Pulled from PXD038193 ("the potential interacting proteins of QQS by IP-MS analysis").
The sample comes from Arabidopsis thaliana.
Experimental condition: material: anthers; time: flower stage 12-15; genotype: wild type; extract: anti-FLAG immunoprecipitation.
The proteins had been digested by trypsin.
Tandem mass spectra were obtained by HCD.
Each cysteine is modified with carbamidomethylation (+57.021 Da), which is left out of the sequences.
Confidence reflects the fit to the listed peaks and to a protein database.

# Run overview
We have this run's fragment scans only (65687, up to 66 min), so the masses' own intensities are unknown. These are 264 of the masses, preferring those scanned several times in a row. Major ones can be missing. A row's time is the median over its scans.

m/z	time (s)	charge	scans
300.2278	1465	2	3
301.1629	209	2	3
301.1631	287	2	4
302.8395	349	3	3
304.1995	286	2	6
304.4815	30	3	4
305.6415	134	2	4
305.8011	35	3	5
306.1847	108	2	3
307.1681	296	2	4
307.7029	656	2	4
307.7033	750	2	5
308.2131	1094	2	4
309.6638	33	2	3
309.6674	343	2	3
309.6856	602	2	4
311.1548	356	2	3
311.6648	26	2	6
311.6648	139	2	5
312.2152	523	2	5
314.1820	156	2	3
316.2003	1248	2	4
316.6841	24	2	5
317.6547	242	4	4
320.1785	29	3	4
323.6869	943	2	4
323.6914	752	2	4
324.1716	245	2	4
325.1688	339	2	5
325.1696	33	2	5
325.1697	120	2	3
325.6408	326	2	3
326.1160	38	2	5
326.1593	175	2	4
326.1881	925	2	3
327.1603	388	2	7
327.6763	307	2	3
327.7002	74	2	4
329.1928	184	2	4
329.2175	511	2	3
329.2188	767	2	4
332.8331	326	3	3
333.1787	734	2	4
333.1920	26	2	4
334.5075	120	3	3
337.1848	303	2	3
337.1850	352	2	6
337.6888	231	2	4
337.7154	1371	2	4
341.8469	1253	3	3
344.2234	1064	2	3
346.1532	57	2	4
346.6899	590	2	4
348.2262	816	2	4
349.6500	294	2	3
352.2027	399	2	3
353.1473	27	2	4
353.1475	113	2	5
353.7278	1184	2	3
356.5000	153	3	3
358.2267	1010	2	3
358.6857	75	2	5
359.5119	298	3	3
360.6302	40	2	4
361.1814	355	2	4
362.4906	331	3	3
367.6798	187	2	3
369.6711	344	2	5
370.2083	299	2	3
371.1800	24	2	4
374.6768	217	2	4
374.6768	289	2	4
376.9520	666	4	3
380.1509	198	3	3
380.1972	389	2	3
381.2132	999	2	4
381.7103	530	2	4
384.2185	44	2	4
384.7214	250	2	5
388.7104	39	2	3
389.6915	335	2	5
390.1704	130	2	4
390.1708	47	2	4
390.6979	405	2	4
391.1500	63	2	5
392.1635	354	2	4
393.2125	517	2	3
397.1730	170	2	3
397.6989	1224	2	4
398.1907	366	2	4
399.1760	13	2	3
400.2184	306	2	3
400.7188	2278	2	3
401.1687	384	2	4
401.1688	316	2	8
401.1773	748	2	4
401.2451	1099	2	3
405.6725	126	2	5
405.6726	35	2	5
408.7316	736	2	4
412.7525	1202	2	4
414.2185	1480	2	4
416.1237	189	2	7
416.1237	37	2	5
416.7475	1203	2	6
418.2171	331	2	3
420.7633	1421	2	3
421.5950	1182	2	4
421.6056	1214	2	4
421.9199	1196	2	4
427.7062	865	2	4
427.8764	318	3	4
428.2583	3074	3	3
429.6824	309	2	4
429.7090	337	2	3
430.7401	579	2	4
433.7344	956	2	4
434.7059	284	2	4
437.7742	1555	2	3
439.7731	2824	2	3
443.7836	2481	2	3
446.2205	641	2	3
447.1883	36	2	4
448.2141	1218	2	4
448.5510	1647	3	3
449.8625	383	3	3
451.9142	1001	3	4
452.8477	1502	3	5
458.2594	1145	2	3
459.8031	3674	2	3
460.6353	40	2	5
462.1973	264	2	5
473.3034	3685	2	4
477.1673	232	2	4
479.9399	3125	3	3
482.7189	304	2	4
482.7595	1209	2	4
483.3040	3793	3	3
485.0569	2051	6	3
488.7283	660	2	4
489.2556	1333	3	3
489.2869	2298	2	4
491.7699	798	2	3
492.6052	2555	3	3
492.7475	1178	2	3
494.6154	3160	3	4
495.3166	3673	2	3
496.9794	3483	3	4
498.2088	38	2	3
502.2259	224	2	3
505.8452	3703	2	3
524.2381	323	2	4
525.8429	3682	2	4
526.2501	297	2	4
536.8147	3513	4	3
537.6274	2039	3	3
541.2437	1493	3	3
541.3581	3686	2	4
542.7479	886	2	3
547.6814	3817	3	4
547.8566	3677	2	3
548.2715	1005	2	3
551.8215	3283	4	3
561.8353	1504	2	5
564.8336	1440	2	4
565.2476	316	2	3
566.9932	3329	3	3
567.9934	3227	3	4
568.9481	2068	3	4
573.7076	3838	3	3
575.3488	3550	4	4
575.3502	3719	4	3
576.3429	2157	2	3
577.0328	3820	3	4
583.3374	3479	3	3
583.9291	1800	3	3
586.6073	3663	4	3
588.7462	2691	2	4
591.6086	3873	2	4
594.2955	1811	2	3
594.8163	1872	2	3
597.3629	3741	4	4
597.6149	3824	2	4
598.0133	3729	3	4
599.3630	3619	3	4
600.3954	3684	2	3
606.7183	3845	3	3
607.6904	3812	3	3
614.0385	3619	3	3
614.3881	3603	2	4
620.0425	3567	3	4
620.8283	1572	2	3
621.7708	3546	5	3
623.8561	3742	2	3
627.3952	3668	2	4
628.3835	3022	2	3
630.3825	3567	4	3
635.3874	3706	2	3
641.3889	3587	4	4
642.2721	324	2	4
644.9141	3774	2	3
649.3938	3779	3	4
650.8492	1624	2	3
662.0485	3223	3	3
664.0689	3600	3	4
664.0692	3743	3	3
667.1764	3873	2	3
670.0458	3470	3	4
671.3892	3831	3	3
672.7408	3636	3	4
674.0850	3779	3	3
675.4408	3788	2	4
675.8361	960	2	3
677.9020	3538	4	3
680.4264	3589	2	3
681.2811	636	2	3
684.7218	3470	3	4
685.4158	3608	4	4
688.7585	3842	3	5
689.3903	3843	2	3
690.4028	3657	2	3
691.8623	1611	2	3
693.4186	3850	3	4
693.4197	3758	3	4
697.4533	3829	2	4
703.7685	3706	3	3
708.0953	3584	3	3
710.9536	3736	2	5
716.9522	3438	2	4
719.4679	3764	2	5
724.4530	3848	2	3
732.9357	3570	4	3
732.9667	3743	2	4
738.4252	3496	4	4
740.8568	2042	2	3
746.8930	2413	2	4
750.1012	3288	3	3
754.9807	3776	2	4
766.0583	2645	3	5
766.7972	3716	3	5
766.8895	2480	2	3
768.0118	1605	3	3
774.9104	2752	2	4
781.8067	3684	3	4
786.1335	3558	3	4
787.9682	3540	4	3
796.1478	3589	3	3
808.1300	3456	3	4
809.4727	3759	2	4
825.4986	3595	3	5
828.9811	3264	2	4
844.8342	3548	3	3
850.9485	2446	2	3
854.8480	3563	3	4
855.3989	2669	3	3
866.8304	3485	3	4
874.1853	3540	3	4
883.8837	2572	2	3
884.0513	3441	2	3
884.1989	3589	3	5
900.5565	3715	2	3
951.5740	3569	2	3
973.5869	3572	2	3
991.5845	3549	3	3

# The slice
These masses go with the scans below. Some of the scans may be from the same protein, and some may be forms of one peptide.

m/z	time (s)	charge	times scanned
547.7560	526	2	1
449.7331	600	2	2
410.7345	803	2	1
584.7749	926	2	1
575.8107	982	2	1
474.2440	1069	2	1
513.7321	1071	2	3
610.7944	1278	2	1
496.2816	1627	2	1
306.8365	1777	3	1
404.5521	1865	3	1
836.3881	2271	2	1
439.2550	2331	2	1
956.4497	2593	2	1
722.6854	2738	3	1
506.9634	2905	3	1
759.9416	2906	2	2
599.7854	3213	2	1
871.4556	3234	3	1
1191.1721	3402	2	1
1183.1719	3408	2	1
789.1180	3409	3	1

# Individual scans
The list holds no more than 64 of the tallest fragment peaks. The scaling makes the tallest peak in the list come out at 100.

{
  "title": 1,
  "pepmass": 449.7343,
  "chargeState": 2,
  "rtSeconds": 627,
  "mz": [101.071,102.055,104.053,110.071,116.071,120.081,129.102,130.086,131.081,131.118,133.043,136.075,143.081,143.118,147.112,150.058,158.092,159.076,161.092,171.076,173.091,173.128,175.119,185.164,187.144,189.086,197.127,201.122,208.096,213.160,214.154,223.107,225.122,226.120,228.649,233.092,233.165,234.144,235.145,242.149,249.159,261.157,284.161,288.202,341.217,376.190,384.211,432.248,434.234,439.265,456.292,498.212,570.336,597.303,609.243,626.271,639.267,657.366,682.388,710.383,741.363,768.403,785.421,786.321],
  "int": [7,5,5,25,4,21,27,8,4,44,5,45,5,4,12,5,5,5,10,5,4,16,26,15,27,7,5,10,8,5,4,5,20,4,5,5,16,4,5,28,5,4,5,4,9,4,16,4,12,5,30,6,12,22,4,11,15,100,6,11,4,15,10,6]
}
Top hit: TSLYASTR [80%]
Source protein: At1g21440 (At1g21440, Q501F7), if the peptide is right
Annotation: {"y1": 175.119, "y4": 434.234, "y5": 597.303, "y6": 710.383, "b2": 189.086, "y1-NH3": 158.092, "b2-H2O": 171.076, "b3-H2O": 284.161, "a2": 161.092, "immonium Y": 136.075}

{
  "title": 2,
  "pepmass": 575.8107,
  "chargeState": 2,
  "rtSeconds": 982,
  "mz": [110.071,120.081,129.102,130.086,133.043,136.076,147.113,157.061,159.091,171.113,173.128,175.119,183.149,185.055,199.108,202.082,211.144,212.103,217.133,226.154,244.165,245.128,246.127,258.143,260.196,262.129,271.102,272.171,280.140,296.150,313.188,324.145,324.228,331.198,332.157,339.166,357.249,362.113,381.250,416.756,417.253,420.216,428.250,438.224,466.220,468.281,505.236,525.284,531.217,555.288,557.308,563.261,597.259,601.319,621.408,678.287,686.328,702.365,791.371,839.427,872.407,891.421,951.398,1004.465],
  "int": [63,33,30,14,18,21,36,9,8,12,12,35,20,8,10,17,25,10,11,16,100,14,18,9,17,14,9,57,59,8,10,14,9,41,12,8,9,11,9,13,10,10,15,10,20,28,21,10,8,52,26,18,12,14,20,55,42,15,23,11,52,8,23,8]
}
Top hit: TPLHTPDELK [99%]
Source protein: At1g21440 (At1g21440, Q501F7)
Annotation: {"y1": 147.113, "y2": 260.196, "y5": 601.319, "y6": 702.365, "y7": 839.427, "y7^2+": 420.216, "y9^2+": 525.284, "b2": 199.108, "b8": 891.421, "y1-H2O": 129.102, "y1-NH3": 130.086, "a2": 171.113, "immonium H": 110.071}

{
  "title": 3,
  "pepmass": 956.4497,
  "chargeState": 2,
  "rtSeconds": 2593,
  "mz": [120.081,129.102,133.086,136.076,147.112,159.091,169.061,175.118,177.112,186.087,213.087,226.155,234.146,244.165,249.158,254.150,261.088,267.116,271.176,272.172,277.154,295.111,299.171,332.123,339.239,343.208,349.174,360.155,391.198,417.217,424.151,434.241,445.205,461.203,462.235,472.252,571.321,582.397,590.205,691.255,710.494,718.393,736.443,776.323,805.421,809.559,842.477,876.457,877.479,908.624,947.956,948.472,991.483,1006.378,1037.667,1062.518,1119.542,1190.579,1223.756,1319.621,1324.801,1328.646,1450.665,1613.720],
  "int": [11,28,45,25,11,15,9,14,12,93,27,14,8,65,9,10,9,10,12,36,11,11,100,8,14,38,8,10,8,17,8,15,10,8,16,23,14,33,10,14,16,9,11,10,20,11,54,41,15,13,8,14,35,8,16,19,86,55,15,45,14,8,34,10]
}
Top hit: ANLYMEAGADASFVEAPR [99%]
Source protein: At1g21440 (At1g21440, Q501F7)
Annotation: {"y1": 175.118, "y2": 272.172, "y3": 343.208, "y4": 472.252, "y5": 571.321, "y6": 718.393, "y7": 805.421, "y8": 876.457, "y9": 991.483, "y10": 1062.518, "y11": 1119.542, "y12": 1190.579, "y13": 1319.621, "y14": 1450.665, "y15": 1613.720, "b2": 186.087, "b3": 299.171, "b4": 462.235, "b2-NH3": 169.061, "b4-NH3": 445.205, "b7-NH3": 776.323, "a3": 271.176, "a4": 434.241, "int. LY-CO": 249.158, "int. ME": 261.088, "int. YM-CO": 267.116, "int. LY": 277.154, "int. YM": 295.111, "int. NLY": 391.198, "int. YME": 424.151, "immonium F": 120.081, "immonium Y": 136.076}

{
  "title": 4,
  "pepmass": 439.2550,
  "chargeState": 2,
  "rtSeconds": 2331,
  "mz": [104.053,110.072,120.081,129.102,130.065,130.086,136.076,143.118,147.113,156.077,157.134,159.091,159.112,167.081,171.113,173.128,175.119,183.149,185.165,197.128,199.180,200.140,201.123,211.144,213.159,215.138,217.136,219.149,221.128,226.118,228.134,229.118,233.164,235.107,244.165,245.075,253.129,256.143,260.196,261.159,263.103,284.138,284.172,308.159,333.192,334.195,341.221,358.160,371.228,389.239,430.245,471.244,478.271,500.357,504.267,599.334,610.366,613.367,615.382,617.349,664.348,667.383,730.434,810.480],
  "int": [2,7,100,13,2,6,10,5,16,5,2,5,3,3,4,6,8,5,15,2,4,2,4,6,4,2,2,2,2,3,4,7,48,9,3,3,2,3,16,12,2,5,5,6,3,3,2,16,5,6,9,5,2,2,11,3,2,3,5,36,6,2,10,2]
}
Top hit: FLIDELK [99%]
Source protein: Molybdopterin synthase catalytic subunit (MOCS2, O22827)
Annotation: {"y1": 147.113, "y2": 260.196, "y3": 389.239, "y4": 504.267, "y5": 617.349, "y6": 730.434, "b2": 261.159, "y1-H2O": 129.102, "y1-NH3": 130.086, "y3-H2O": 371.228, "y5-H2O": 599.334, "a2": 233.164, "precursor-H2O^2+": 430.245, "int. ID-CO": 201.123, "int. ID": 229.118, "int. DE": 245.075, "int. IDE": 358.160, "int. LIDE": 471.244, "immonium F": 120.081}

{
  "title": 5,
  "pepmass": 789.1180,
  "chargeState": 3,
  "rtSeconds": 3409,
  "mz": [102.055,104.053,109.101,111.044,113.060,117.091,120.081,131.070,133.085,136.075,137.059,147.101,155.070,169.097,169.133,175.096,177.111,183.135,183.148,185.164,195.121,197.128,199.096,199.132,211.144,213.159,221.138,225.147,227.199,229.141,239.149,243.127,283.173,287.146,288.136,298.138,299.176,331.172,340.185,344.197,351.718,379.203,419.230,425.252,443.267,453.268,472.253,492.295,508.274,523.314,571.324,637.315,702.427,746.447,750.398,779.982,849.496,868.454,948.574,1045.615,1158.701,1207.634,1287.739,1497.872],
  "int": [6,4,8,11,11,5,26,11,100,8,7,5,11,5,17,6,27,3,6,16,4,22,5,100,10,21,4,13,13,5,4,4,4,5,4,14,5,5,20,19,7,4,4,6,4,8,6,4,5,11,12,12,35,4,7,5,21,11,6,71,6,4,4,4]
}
Top hit: LVMVGAPAEPLELPVFPLIFGR [99%]
Source protein: Cinnamyl alcohol dehydrogenase 7 (CAD7, Q02971)
Annotation: {"y3": 379.203, "y4": 492.295, "y6": 702.427, "y6^2+": 351.718, "y7": 849.496, "y7^2+": 425.252, "y8": 948.574, "y9": 1045.615, "y9^2+": 523.314, "y10": 1158.701, "y11": 1287.739, "y13": 1497.872, "b2": 213.159, "b3": 344.197, "b4": 443.267, "b6": 571.324, "b9": 868.454, "b12": 1207.634, "a2": 185.164, "int. MVG": 288.136, "int. PAE": 298.138, "int. EPL": 340.185, "int. PLEL": 453.268, "int. PAEPL": 508.274, "int. PAEPLE": 637.315, "immonium E": 102.055, "immonium M": 104.053, "immonium F": 120.081}

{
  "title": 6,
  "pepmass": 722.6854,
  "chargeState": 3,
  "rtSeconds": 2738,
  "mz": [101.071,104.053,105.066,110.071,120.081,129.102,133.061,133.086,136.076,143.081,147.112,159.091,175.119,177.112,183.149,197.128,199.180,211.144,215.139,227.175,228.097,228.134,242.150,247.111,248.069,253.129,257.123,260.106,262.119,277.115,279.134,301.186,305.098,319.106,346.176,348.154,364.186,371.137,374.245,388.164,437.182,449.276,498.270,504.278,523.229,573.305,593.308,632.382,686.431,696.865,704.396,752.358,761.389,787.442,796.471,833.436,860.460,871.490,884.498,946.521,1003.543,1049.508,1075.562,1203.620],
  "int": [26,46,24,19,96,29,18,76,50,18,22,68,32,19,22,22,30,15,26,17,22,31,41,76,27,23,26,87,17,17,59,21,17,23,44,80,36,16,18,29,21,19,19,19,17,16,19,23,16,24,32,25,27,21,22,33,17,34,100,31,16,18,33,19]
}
Top hit: KQEPYNEAVNQLYEAVDR [40%]
Source protein: a variant or close relative of hypothetical protein (AT9943_LOCUS16128, A0A7G2EZL9), if the peptide is right
Annotation: {"y1": 175.119, "y6": 752.358, "b2-H2O^2+": 120.081, "immonium Q": 101.071, "immonium Y": 136.076}

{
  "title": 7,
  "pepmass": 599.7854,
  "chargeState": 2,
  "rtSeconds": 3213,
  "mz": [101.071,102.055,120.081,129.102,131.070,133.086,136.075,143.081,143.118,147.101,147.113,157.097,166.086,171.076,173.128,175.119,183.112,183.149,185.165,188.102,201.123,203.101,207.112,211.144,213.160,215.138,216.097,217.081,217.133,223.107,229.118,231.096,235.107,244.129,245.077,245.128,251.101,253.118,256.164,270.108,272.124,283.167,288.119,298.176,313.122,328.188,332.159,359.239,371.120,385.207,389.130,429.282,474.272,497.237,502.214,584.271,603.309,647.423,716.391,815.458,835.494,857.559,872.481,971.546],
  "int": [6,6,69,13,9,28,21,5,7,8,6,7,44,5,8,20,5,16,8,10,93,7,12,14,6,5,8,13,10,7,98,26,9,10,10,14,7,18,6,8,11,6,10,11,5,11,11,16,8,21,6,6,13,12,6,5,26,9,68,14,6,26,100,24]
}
Top hit: DESGILSPFSF [95%]
Source protein: Cinnamyl alcohol dehydrogenase 7 (CAD7, Q02971)
Annotation: {"y1": 166.086, "y2": 253.118, "y4": 497.237, "y5": 584.271, "b2": 245.077, "b4": 389.130, "b5": 502.214, "y2-H2O": 235.107, "b4-H2O": 371.120, "a2": 217.081, "immonium E": 102.055, "immonium F": 120.081}

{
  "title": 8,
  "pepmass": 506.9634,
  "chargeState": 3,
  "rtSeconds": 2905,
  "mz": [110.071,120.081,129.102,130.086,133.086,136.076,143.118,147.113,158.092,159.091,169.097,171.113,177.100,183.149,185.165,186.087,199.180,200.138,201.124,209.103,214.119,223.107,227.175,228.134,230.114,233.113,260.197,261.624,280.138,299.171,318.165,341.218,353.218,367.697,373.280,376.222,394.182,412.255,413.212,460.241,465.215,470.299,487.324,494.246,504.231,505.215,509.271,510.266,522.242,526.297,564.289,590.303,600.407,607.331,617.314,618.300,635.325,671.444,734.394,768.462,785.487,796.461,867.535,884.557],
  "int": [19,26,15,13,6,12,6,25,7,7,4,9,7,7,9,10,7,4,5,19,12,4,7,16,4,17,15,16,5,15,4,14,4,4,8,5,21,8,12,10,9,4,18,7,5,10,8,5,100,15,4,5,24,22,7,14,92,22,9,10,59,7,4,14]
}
Top hit: HAANAGLVNALNLIK [99%]
Source protein: L-ascorbate peroxidase S, chloroplastic/mitochondrial (APXS, Q42592)
Annotation: {"y1": 147.113, "y2": 260.197, "y3": 373.280, "y4": 487.324, "y5": 600.407, "y6": 671.444, "y7": 785.487, "y8": 884.557, "b2": 209.103, "b3": 280.138, "b4": 394.182, "b5": 465.215, "b5^2+": 233.113, "b6": 522.242, "b6^2+": 261.624, "b7": 635.325, "b7^2+": 318.165, "b8": 734.394, "b8^2+": 367.697, "b10^2+": 460.241, "y1-H2O": 129.102, "y1-NH3": 130.086, "y4-NH3": 470.299, "y7-NH3": 768.462, "y8-NH3": 867.535, "b6-H2O": 504.231, "b6-NH3": 505.215, "b7-H2O": 617.314, "b7-NH3": 618.300, "a6": 494.246, "a7": 607.331, "int. GL-CO": 143.118, "int. AN-CO": 158.092, "int. GL": 171.113, "int. AN": 186.087, "int. LI-CO": 199.180, "int. LN-CO": 200.138, "int. VN": 214.119, "int. LI": 227.175, "int. LN": 228.134, "int. NAL": 299.171, "int. LNL": 341.218, "int. ALNL": 412.255, "int. NALN": 413.212, "immonium H": 110.071}

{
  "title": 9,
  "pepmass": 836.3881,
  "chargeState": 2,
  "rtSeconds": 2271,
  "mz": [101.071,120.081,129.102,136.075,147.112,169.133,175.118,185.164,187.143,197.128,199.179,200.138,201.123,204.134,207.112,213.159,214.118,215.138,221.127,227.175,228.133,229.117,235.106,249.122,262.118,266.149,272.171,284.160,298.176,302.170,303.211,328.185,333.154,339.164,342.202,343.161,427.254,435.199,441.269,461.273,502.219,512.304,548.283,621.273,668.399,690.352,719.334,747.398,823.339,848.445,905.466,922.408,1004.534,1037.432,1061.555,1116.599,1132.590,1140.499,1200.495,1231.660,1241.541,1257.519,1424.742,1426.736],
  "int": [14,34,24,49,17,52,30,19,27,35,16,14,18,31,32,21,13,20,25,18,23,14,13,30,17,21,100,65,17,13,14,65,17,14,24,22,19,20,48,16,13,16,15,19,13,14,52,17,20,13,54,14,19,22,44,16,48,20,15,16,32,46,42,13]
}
Top hit: LSTIGYDVCDLCGAK [99%]
Source protein: Transducin/WD40 repeat-like superfamily protein (TWD40-1, F4J0P2)
Annotation: {"y1": 147.112, "y4": 435.199, "y5": 548.283, "y7": 823.339, "y8": 922.408, "y9": 1037.432, "y10": 1200.495, "y11": 1257.519, "b2": 201.123, "b3": 302.170, "y1-H2O": 129.102, "y2-H2O": 200.138, "b3-H2O": 284.160, "immonium Y": 136.075}
Likely also present: VDILVAGVGTGGTATGVGK (2+), giving y2 204.134, b3 328.185, b4 441.269, y5 461.273, b7 668.399, y9 747.398, y10 848.445, y11 905.466, y12 1004.534, y13 1061.555, y14 1132.590, y15 1231.660

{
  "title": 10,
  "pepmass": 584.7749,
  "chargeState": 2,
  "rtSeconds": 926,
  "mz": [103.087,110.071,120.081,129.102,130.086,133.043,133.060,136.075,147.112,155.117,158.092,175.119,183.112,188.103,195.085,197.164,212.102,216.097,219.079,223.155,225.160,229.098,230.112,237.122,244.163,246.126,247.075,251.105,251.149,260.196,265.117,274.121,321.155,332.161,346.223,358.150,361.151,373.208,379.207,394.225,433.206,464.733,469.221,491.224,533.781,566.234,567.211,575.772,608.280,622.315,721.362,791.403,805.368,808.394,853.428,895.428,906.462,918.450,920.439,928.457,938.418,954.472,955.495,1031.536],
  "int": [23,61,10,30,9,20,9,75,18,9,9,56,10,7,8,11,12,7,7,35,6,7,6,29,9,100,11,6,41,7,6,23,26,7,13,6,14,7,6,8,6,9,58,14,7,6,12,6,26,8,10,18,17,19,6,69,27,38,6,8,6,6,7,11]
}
Top hit: CLSSICTTAR [99%]
Source protein: Molybdopterin synthase catalytic subunit (MOCS2, O22827)
Annotation: {"y1": 175.119, "y5": 608.280, "y6": 721.362, "y7": 808.394, "y8": 895.428, "b2": 274.121, "b3": 361.151, "y1-NH3": 158.092, "a1": 133.043, "a2": 246.126, "precursor-H2O^2+": 575.772}
Likely also present: HLLGVTDEER (2+), giving b2 251.149, y3 433.206, y7 805.368, y8 918.450, y9 1031.536

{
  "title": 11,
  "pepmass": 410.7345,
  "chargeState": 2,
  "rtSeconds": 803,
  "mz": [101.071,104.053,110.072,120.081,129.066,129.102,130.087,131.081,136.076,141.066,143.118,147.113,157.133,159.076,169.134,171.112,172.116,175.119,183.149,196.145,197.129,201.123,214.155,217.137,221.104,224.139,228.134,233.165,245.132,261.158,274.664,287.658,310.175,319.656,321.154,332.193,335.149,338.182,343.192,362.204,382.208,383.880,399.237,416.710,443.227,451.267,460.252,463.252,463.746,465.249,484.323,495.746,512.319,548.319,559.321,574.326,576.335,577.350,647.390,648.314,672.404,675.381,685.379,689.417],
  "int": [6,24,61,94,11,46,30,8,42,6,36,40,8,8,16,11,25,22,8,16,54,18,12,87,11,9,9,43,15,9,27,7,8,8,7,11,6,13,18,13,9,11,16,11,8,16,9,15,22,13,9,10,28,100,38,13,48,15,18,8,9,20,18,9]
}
Top hit: MILTSGAK [99%]
Source protein: Cinnamyl alcohol dehydrogenase 7 (CAD7, Q02971)
Annotation: {"y1": 147.113, "y4": 362.204, "y5": 463.252, "y6": 576.335, "y7": 689.417, "b2": 245.132, "y1-H2O": 129.102, "y1-NH3": 130.087, "y2-NH3": 201.123, "a2": 217.137, "immonium M": 104.053}

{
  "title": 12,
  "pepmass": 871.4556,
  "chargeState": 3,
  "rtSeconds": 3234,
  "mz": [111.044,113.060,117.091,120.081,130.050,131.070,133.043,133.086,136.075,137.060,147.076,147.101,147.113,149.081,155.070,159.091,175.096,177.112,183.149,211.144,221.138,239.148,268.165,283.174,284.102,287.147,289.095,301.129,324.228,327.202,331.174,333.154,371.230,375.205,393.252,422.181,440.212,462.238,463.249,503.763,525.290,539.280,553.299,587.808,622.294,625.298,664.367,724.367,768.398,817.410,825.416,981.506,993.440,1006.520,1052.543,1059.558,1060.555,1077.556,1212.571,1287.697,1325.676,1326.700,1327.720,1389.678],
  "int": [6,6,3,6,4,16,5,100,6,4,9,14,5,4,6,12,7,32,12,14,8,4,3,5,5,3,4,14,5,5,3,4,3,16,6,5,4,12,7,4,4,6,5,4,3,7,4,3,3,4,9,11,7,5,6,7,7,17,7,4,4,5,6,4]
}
Top hit: IPDNLPLDGAAPLLCAGVTVYSPMK [99%]
Source protein: Cinnamyl alcohol dehydrogenase 7 (CAD7, Q02971)
Annotation: {"y1": 147.113, "y3": 375.205, "y4": 462.238, "y5": 625.298, "y6": 724.367, "y7": 825.416, "y9": 981.506, "y10": 1052.543, "y11": 1212.571, "y14^2+": 768.398, "b2": 211.144, "b4": 440.212, "b5": 553.299, "b10": 1006.520, "b11": 1077.556, "b13": 1287.697, "a2": 183.149, "int. CAG": 289.095, "int. LPL": 324.228, "immonium C(cam)": 133.043, "immonium Y": 136.075}

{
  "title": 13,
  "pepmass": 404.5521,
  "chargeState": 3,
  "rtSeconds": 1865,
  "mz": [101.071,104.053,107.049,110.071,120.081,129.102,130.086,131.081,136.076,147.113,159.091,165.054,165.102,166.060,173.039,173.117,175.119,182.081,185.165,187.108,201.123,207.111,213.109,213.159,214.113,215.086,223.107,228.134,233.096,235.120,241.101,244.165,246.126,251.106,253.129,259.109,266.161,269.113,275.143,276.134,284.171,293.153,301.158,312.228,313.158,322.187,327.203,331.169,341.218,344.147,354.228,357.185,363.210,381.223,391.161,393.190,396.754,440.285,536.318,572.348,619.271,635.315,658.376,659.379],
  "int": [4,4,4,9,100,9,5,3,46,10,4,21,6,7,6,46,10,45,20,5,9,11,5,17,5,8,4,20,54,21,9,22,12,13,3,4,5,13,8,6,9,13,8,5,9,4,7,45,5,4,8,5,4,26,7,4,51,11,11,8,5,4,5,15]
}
Top hit: FQDLDLVPHK [99%]
Source protein: NADH dehydrogenase [ubiquinone] 1 alpha subcomplex subunit 9, mitochondrial (At2g20360, Q9SK66)
Annotation: {"y1": 147.113, "y2": 284.171, "y3": 381.223, "b2": 276.134, "b3": 391.161, "b5": 619.271, "y1-H2O": 129.102, "y1-NH3": 130.086, "y2-H2O": 266.161, "b2-NH3": 259.109, "int. DLD": 344.147, "immonium Q": 101.071, "immonium H": 110.071, "immonium F": 120.081}

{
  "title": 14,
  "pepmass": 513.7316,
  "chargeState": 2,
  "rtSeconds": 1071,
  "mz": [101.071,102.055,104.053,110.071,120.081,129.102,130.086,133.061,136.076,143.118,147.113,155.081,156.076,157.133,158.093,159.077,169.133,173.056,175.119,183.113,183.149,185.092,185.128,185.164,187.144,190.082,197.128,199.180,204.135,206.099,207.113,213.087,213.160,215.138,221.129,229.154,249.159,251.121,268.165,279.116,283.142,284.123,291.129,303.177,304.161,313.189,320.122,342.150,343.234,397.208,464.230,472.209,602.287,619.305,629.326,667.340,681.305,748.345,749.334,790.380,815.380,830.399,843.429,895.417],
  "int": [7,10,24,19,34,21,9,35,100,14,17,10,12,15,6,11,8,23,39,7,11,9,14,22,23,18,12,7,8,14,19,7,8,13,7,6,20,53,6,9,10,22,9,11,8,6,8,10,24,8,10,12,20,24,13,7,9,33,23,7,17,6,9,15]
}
Top hit: MFETEVDR [95%]
Source protein: Transducin/WD40 repeat-like superfamily protein (TWD40-1, F4J0P2)
Annotation: {"y1": 175.119, "y5": 619.305, "y6": 748.345, "y7": 895.417, "b2": 279.116, "y1-NH3": 158.093, "a2": 251.121, "immonium E": 102.055, "immonium M": 104.053, "immonium F": 120.081}

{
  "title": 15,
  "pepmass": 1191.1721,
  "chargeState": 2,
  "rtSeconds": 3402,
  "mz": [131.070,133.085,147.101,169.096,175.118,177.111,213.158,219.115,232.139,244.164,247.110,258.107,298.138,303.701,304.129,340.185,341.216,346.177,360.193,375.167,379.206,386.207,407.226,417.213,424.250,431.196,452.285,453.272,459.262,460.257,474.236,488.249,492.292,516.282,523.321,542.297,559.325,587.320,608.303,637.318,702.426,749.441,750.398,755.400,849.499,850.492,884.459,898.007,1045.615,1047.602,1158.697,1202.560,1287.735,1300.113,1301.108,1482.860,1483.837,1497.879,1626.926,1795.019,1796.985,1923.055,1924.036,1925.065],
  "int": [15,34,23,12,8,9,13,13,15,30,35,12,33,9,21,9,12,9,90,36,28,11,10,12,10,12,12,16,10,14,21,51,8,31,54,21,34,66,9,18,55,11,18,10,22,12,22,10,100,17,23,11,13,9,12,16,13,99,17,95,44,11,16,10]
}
Relative to scan 5, this peptide measures about 16.00 Da heavier. Shared peaks include scan 5's y3, y4, y6, y7, y9, y10, y11 and y13. Shifted by that mass: scan 5's b3 to 360.193, b4 to 459.262, b6 to 587.320, b9 to 884.459.
Top hit: LVM(ox)VGAPAEPLELPVFPLIFGR [99%]
Source protein: Cinnamyl alcohol dehydrogenase 7 (CAD7, Q02971)
Annotation: {"y1": 175.118, "y2": 232.139, "y3": 379.206, "y4": 492.292, "y6": 702.426, "y7": 849.499, "y9": 1045.615, "y10": 1158.697, "y11": 1287.735, "y13": 1497.879, "y13^2+": 749.441, "y14": 1626.926, "y16": 1795.019, "y16^2+": 898.007, "y18": 1923.055, "b2": 213.158, "b3": 360.193, "b4": 459.262, "b5": 516.282, "b6": 587.320, "b8": 755.400, "b9": 884.459, "b5-CH4SO": 452.285, "b6-CH4SO": 523.321, "a6": 559.325, "int. AP": 169.096, "int. VM(ox)-CO": 219.115, "int. VM(ox)": 247.110, "int. PAE": 298.138, "int. M(ox)VG": 304.129, "int. EPL": 340.185, "int. VM(ox)V": 346.177, "int. M(ox)VGA": 375.167, "int. PLEL": 453.272, "int. PAEPLE": 637.318}

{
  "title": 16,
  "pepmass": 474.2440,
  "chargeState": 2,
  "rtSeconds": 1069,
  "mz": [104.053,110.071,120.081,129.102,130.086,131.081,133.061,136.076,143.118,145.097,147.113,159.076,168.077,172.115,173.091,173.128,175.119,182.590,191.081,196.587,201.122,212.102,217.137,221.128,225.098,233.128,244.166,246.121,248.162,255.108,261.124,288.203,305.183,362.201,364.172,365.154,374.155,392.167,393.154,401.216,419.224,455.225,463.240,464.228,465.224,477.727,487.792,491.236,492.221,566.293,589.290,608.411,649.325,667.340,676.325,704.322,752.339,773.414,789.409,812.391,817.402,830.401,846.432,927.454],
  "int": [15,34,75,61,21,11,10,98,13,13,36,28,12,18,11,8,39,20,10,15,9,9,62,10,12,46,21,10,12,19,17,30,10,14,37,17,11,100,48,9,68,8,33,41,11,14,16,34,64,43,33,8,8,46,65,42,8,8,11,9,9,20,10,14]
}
Top hit: TGLSDAIDR [90%]
Source protein: At1g21440 (At1g21440, Q501F7)
Annotation: {"y1": 175.119, "y5": 589.290, "y6": 676.325, "y7": 789.409, "y8": 846.432, "b2": 159.076, "a2": 131.081, "a3": 244.166}

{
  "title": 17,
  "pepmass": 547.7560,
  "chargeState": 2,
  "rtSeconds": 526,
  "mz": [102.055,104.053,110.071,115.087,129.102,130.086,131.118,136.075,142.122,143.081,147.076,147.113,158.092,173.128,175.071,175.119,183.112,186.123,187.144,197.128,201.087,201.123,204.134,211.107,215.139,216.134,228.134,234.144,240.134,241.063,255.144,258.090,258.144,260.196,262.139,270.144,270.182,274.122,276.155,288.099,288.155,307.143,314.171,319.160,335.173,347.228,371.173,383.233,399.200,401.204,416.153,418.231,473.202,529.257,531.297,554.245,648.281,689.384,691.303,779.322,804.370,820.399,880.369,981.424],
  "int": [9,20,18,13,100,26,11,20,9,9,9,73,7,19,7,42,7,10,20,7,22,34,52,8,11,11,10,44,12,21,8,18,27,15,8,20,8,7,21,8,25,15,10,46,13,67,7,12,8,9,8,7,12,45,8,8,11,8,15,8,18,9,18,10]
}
Top hit: LTTMEENEK [99%]
Source protein: Transducin/WD40 repeat-like superfamily protein (TWD40-1, F4J0P2)
Annotation: {"y1": 147.113, "y2": 276.155, "y5": 648.281, "y6": 779.322, "y7": 880.369, "y8": 981.424, "b2": 215.139, "y1-H2O": 129.102, "y1-NH3": 130.086, "y2-H2O": 258.144, "b2-H2O": 197.128, "a2": 187.144, "immonium E": 102.055, "immonium M": 104.053}

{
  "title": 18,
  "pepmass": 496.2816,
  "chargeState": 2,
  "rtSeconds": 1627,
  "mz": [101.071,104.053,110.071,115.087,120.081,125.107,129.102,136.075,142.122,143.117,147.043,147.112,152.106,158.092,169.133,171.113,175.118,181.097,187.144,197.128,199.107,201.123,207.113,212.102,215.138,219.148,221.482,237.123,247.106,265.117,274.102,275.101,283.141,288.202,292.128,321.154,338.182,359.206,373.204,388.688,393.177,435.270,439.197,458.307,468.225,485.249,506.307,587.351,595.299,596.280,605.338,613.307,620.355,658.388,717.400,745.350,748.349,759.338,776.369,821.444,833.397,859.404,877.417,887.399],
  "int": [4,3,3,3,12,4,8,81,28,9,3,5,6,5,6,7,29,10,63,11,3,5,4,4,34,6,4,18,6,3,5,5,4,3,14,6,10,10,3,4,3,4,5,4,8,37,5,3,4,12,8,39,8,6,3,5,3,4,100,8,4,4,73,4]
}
Top hit: VAYAEGLIR [85%]
Source protein: Transducin/WD40 repeat-like superfamily protein (TWD40-1, F4J0P2)
Annotation: {"y1": 175.118, "y2": 288.202, "y4": 458.307, "y5": 587.351, "y6": 658.388, "y7": 821.444, "b2": 171.113, "y1-NH3": 158.092, "a2": 143.117, "immonium Y": 136.075}

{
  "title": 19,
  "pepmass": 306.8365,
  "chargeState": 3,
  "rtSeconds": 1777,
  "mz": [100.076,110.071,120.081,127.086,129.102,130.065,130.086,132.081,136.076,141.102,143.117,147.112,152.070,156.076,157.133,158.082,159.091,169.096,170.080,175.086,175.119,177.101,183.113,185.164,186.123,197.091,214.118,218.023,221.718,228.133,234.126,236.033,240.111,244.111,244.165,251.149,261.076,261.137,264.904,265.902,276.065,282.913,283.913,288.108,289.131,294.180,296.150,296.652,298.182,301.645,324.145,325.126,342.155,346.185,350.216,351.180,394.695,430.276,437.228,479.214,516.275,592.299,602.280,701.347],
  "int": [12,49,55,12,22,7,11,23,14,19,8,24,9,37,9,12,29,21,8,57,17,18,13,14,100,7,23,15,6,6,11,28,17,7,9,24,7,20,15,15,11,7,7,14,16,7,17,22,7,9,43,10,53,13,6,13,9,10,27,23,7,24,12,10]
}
Top hit: LNVLHWH [98%]
Source protein: Beta-hexosaminidase 1 (HEXO1, A7WM73) (or a close relative)
Annotation: {"y1": 156.076, "y2": 342.155, "y3": 479.214, "y3^2+": 240.111, "y4": 592.299, "y4^2+": 296.652, "y5^2+": 346.185, "b2": 228.133, "y2-H2O": 324.145, "y6-NH3^2+": 394.695, "int. VLH": 350.216, "int. LHW": 437.228, "immonium H": 110.071, "immonium W": 159.091}

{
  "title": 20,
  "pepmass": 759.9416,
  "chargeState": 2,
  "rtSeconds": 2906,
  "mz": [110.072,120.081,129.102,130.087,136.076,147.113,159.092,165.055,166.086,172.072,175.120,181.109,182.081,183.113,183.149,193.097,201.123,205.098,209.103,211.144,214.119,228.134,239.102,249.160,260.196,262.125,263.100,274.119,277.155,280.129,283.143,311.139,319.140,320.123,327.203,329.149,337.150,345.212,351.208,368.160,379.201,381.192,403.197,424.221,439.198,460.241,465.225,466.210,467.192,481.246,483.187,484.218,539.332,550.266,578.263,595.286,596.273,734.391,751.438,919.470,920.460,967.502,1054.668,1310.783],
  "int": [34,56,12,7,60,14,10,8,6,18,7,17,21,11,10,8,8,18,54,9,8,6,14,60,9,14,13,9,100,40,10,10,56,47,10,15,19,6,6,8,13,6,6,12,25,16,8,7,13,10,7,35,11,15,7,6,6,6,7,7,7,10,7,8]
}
Same neutral mass as scan 8, at another charge and at about the same time. Shared peaks include scan 8's b2, b5, b8, b10^2+, y1 and y2.
Top hit: HAANAGLVNALNLIK [90%]
Source protein: L-ascorbate peroxidase S, chloroplastic/mitochondrial (APXS, Q42592)
Annotation: {"y1": 147.113, "y2": 260.196, "y10": 1054.668, "y13": 1310.783, "b2": 209.103, "b5": 465.225, "b8": 734.391, "b10": 919.470, "b10^2+": 460.241, "y1-H2O": 129.102, "y1-NH3": 130.087, "b3-H2O": 262.125, "a2": 181.109, "precursor-NH3^2+": 751.438, "immonium H": 110.072}

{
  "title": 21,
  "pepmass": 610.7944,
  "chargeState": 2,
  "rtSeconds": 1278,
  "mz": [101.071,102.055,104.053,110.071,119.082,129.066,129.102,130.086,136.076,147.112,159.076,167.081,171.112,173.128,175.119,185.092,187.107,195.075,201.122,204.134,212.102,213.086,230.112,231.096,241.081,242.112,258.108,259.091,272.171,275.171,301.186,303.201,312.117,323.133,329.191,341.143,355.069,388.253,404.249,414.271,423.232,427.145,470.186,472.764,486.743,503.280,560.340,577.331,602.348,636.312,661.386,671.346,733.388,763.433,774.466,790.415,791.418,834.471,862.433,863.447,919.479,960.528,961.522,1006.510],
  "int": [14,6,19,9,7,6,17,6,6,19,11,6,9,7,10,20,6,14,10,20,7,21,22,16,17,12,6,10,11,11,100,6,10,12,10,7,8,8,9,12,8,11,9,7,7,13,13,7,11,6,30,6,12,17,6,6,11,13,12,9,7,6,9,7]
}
Top hit: ETQEMVDLAGK [99%]
Source protein: Cinnamyl alcohol dehydrogenase 7 (CAD7, Q02971)
Annotation: {"y1": 147.112, "y2": 204.134, "y3": 275.171, "y4": 388.253, "y5": 503.280, "y6": 602.348, "y7": 733.388, "y8": 862.433, "b2": 231.096, "y1-H2O": 129.102, "y1-NH3": 130.086, "y2-NH3": 187.107, "y9-H2O^2+": 486.743, "b2-H2O": 213.086, "b3-H2O": 341.143, "b4-H2O": 470.186, "a1": 102.055, "immonium Q": 101.071, "immonium M": 104.053}
Likely also present: GTTQASVYLPGK (2+), giving b2 159.076, y3 301.186, y4 414.271, y5 577.331, y7 763.433, y8 834.471

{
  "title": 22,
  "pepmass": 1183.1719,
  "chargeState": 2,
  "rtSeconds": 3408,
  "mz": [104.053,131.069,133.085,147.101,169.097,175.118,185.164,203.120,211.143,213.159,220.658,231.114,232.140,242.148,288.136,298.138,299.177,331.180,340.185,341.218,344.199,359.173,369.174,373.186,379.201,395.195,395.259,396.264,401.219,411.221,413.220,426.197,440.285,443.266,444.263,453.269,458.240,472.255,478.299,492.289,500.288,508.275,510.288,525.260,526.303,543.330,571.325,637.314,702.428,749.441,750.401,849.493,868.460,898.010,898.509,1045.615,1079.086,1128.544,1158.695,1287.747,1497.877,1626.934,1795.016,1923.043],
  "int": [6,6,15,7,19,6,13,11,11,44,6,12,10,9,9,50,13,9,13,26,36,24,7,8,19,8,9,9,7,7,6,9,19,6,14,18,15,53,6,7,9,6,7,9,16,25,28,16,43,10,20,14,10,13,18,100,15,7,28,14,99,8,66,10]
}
The same neutral mass as scan 5, at another charge and at about the same time. Recurring here: that scan's b9, y4, y6, y7, y9, y10, y11 and y13.
Top hit: LVMVGAPAEPLELPVFPLIFGR [99%]
Source protein: Cinnamyl alcohol dehydrogenase 7 (CAD7, Q02971)
Annotation: {"y1": 175.118, "y2": 232.140, "y4": 492.289, "y6": 702.428, "y7": 849.493, "y9": 1045.615, "y10": 1158.695, "y11": 1287.747, "y13": 1497.877, "y13^2+": 749.441, "y14": 1626.934, "y16": 1795.016, "y16^2+": 898.010, "y18": 1923.043, "b2": 213.159, "b3": 344.199, "b4": 443.266, "b5": 500.288, "b6": 571.325, "b9": 868.460, "a2": 185.164, "a6": 543.330, "int. AP": 169.097, "int. VM-CO": 203.120, "int. PL": 211.143, "int. VM": 231.114, "int. MVG": 288.136, "int. PAE": 298.138, "int. EPL": 340.185, "int. MVGA": 359.173, "int. APAE": 369.174, "int. AEPL": 411.221, "int. PLEL": 453.269, "int. PAEPL": 508.275, "int. PAEPLE": 637.314, "immonium M": 104.053, "y16^2+ isotope": 898.509}

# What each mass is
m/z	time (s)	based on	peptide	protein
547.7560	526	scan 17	LTTMEENEK	TWD40-1
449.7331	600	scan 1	TSLYASTR (uncertain)	At1g21440 (Q501F7), if the peptide is right
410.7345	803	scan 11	MILTSGAK	CAD7
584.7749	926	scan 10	CLSSICTTAR	MOCS2
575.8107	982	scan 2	TPLHTPDELK	At1g21440 (Q501F7)
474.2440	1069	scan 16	TGLSDAIDR	At1g21440 (Q501F7)
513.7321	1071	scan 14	MFETEVDR	TWD40-1
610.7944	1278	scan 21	ETQEMVDLAGK	CAD7
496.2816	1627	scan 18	VAYAEGLIR	TWD40-1
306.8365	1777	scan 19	LNVLHWH	HEXO1 (or a close relative)
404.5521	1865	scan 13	FQDLDLVPHK	At2g20360
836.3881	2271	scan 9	LSTIGYDVCDLCGAK	TWD40-1
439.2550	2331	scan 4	FLIDELK	MOCS2
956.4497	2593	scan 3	ANLYMEAGADASFVEAPR	At1g21440 (Q501F7)
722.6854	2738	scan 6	KQEPYNEAVNQLYEAVDR (only a guess)	a variant or close relative of hypothetical protein (A0A7G2EZL9), if the peptide is right
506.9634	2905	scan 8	HAANAGLVNALNLIK	APXS
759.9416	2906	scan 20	HAANAGLVNALNLIK	APXS
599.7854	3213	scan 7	DESGILSPFSF	CAD7
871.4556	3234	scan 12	IPDNLPLDGAAPLLCAGVTVYSPMK	CAD7
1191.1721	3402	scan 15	LVM(ox)VGAPAEPLELPVFPLIFGR	CAD7
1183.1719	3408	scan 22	LVMVGAPAEPLELPVFPLIFGR	CAD7
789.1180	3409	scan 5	LVMVGAPAEPLELPVFPLIFGR	CAD7

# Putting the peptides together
- Scans 2, 3 and 16: 3 peptides of At1g21440 (At1g21440, Q501F7). These scans cover residues 201-227 and 253-262 of its 336 residues. Scan 1 may belong here too.
- Scans 4 and 10: 2 peptides of Molybdopterin synthase catalytic subunit (MOCS2, O22827). These scans cover residues 66-75 and 117-123 of its 198 residues.
- Scans 5, 7, 11, 12, 15, 21 and 22: 5 peptides of Cinnamyl alcohol dehydrogenase 7 (CAD7, Q02971). These scans cover residues 16-26, 116-123, 148-172, 270-291 and 304-314 of its 357 residues.
- Scans 9, 14, 17 and 18: 4 peptides of Transducin/WD40 repeat-like superfamily protein (TWD40-1, F4J0P2). These scans cover residues 173-181, 586-594, 618-625 and 1566-1580 of its 1614 residues.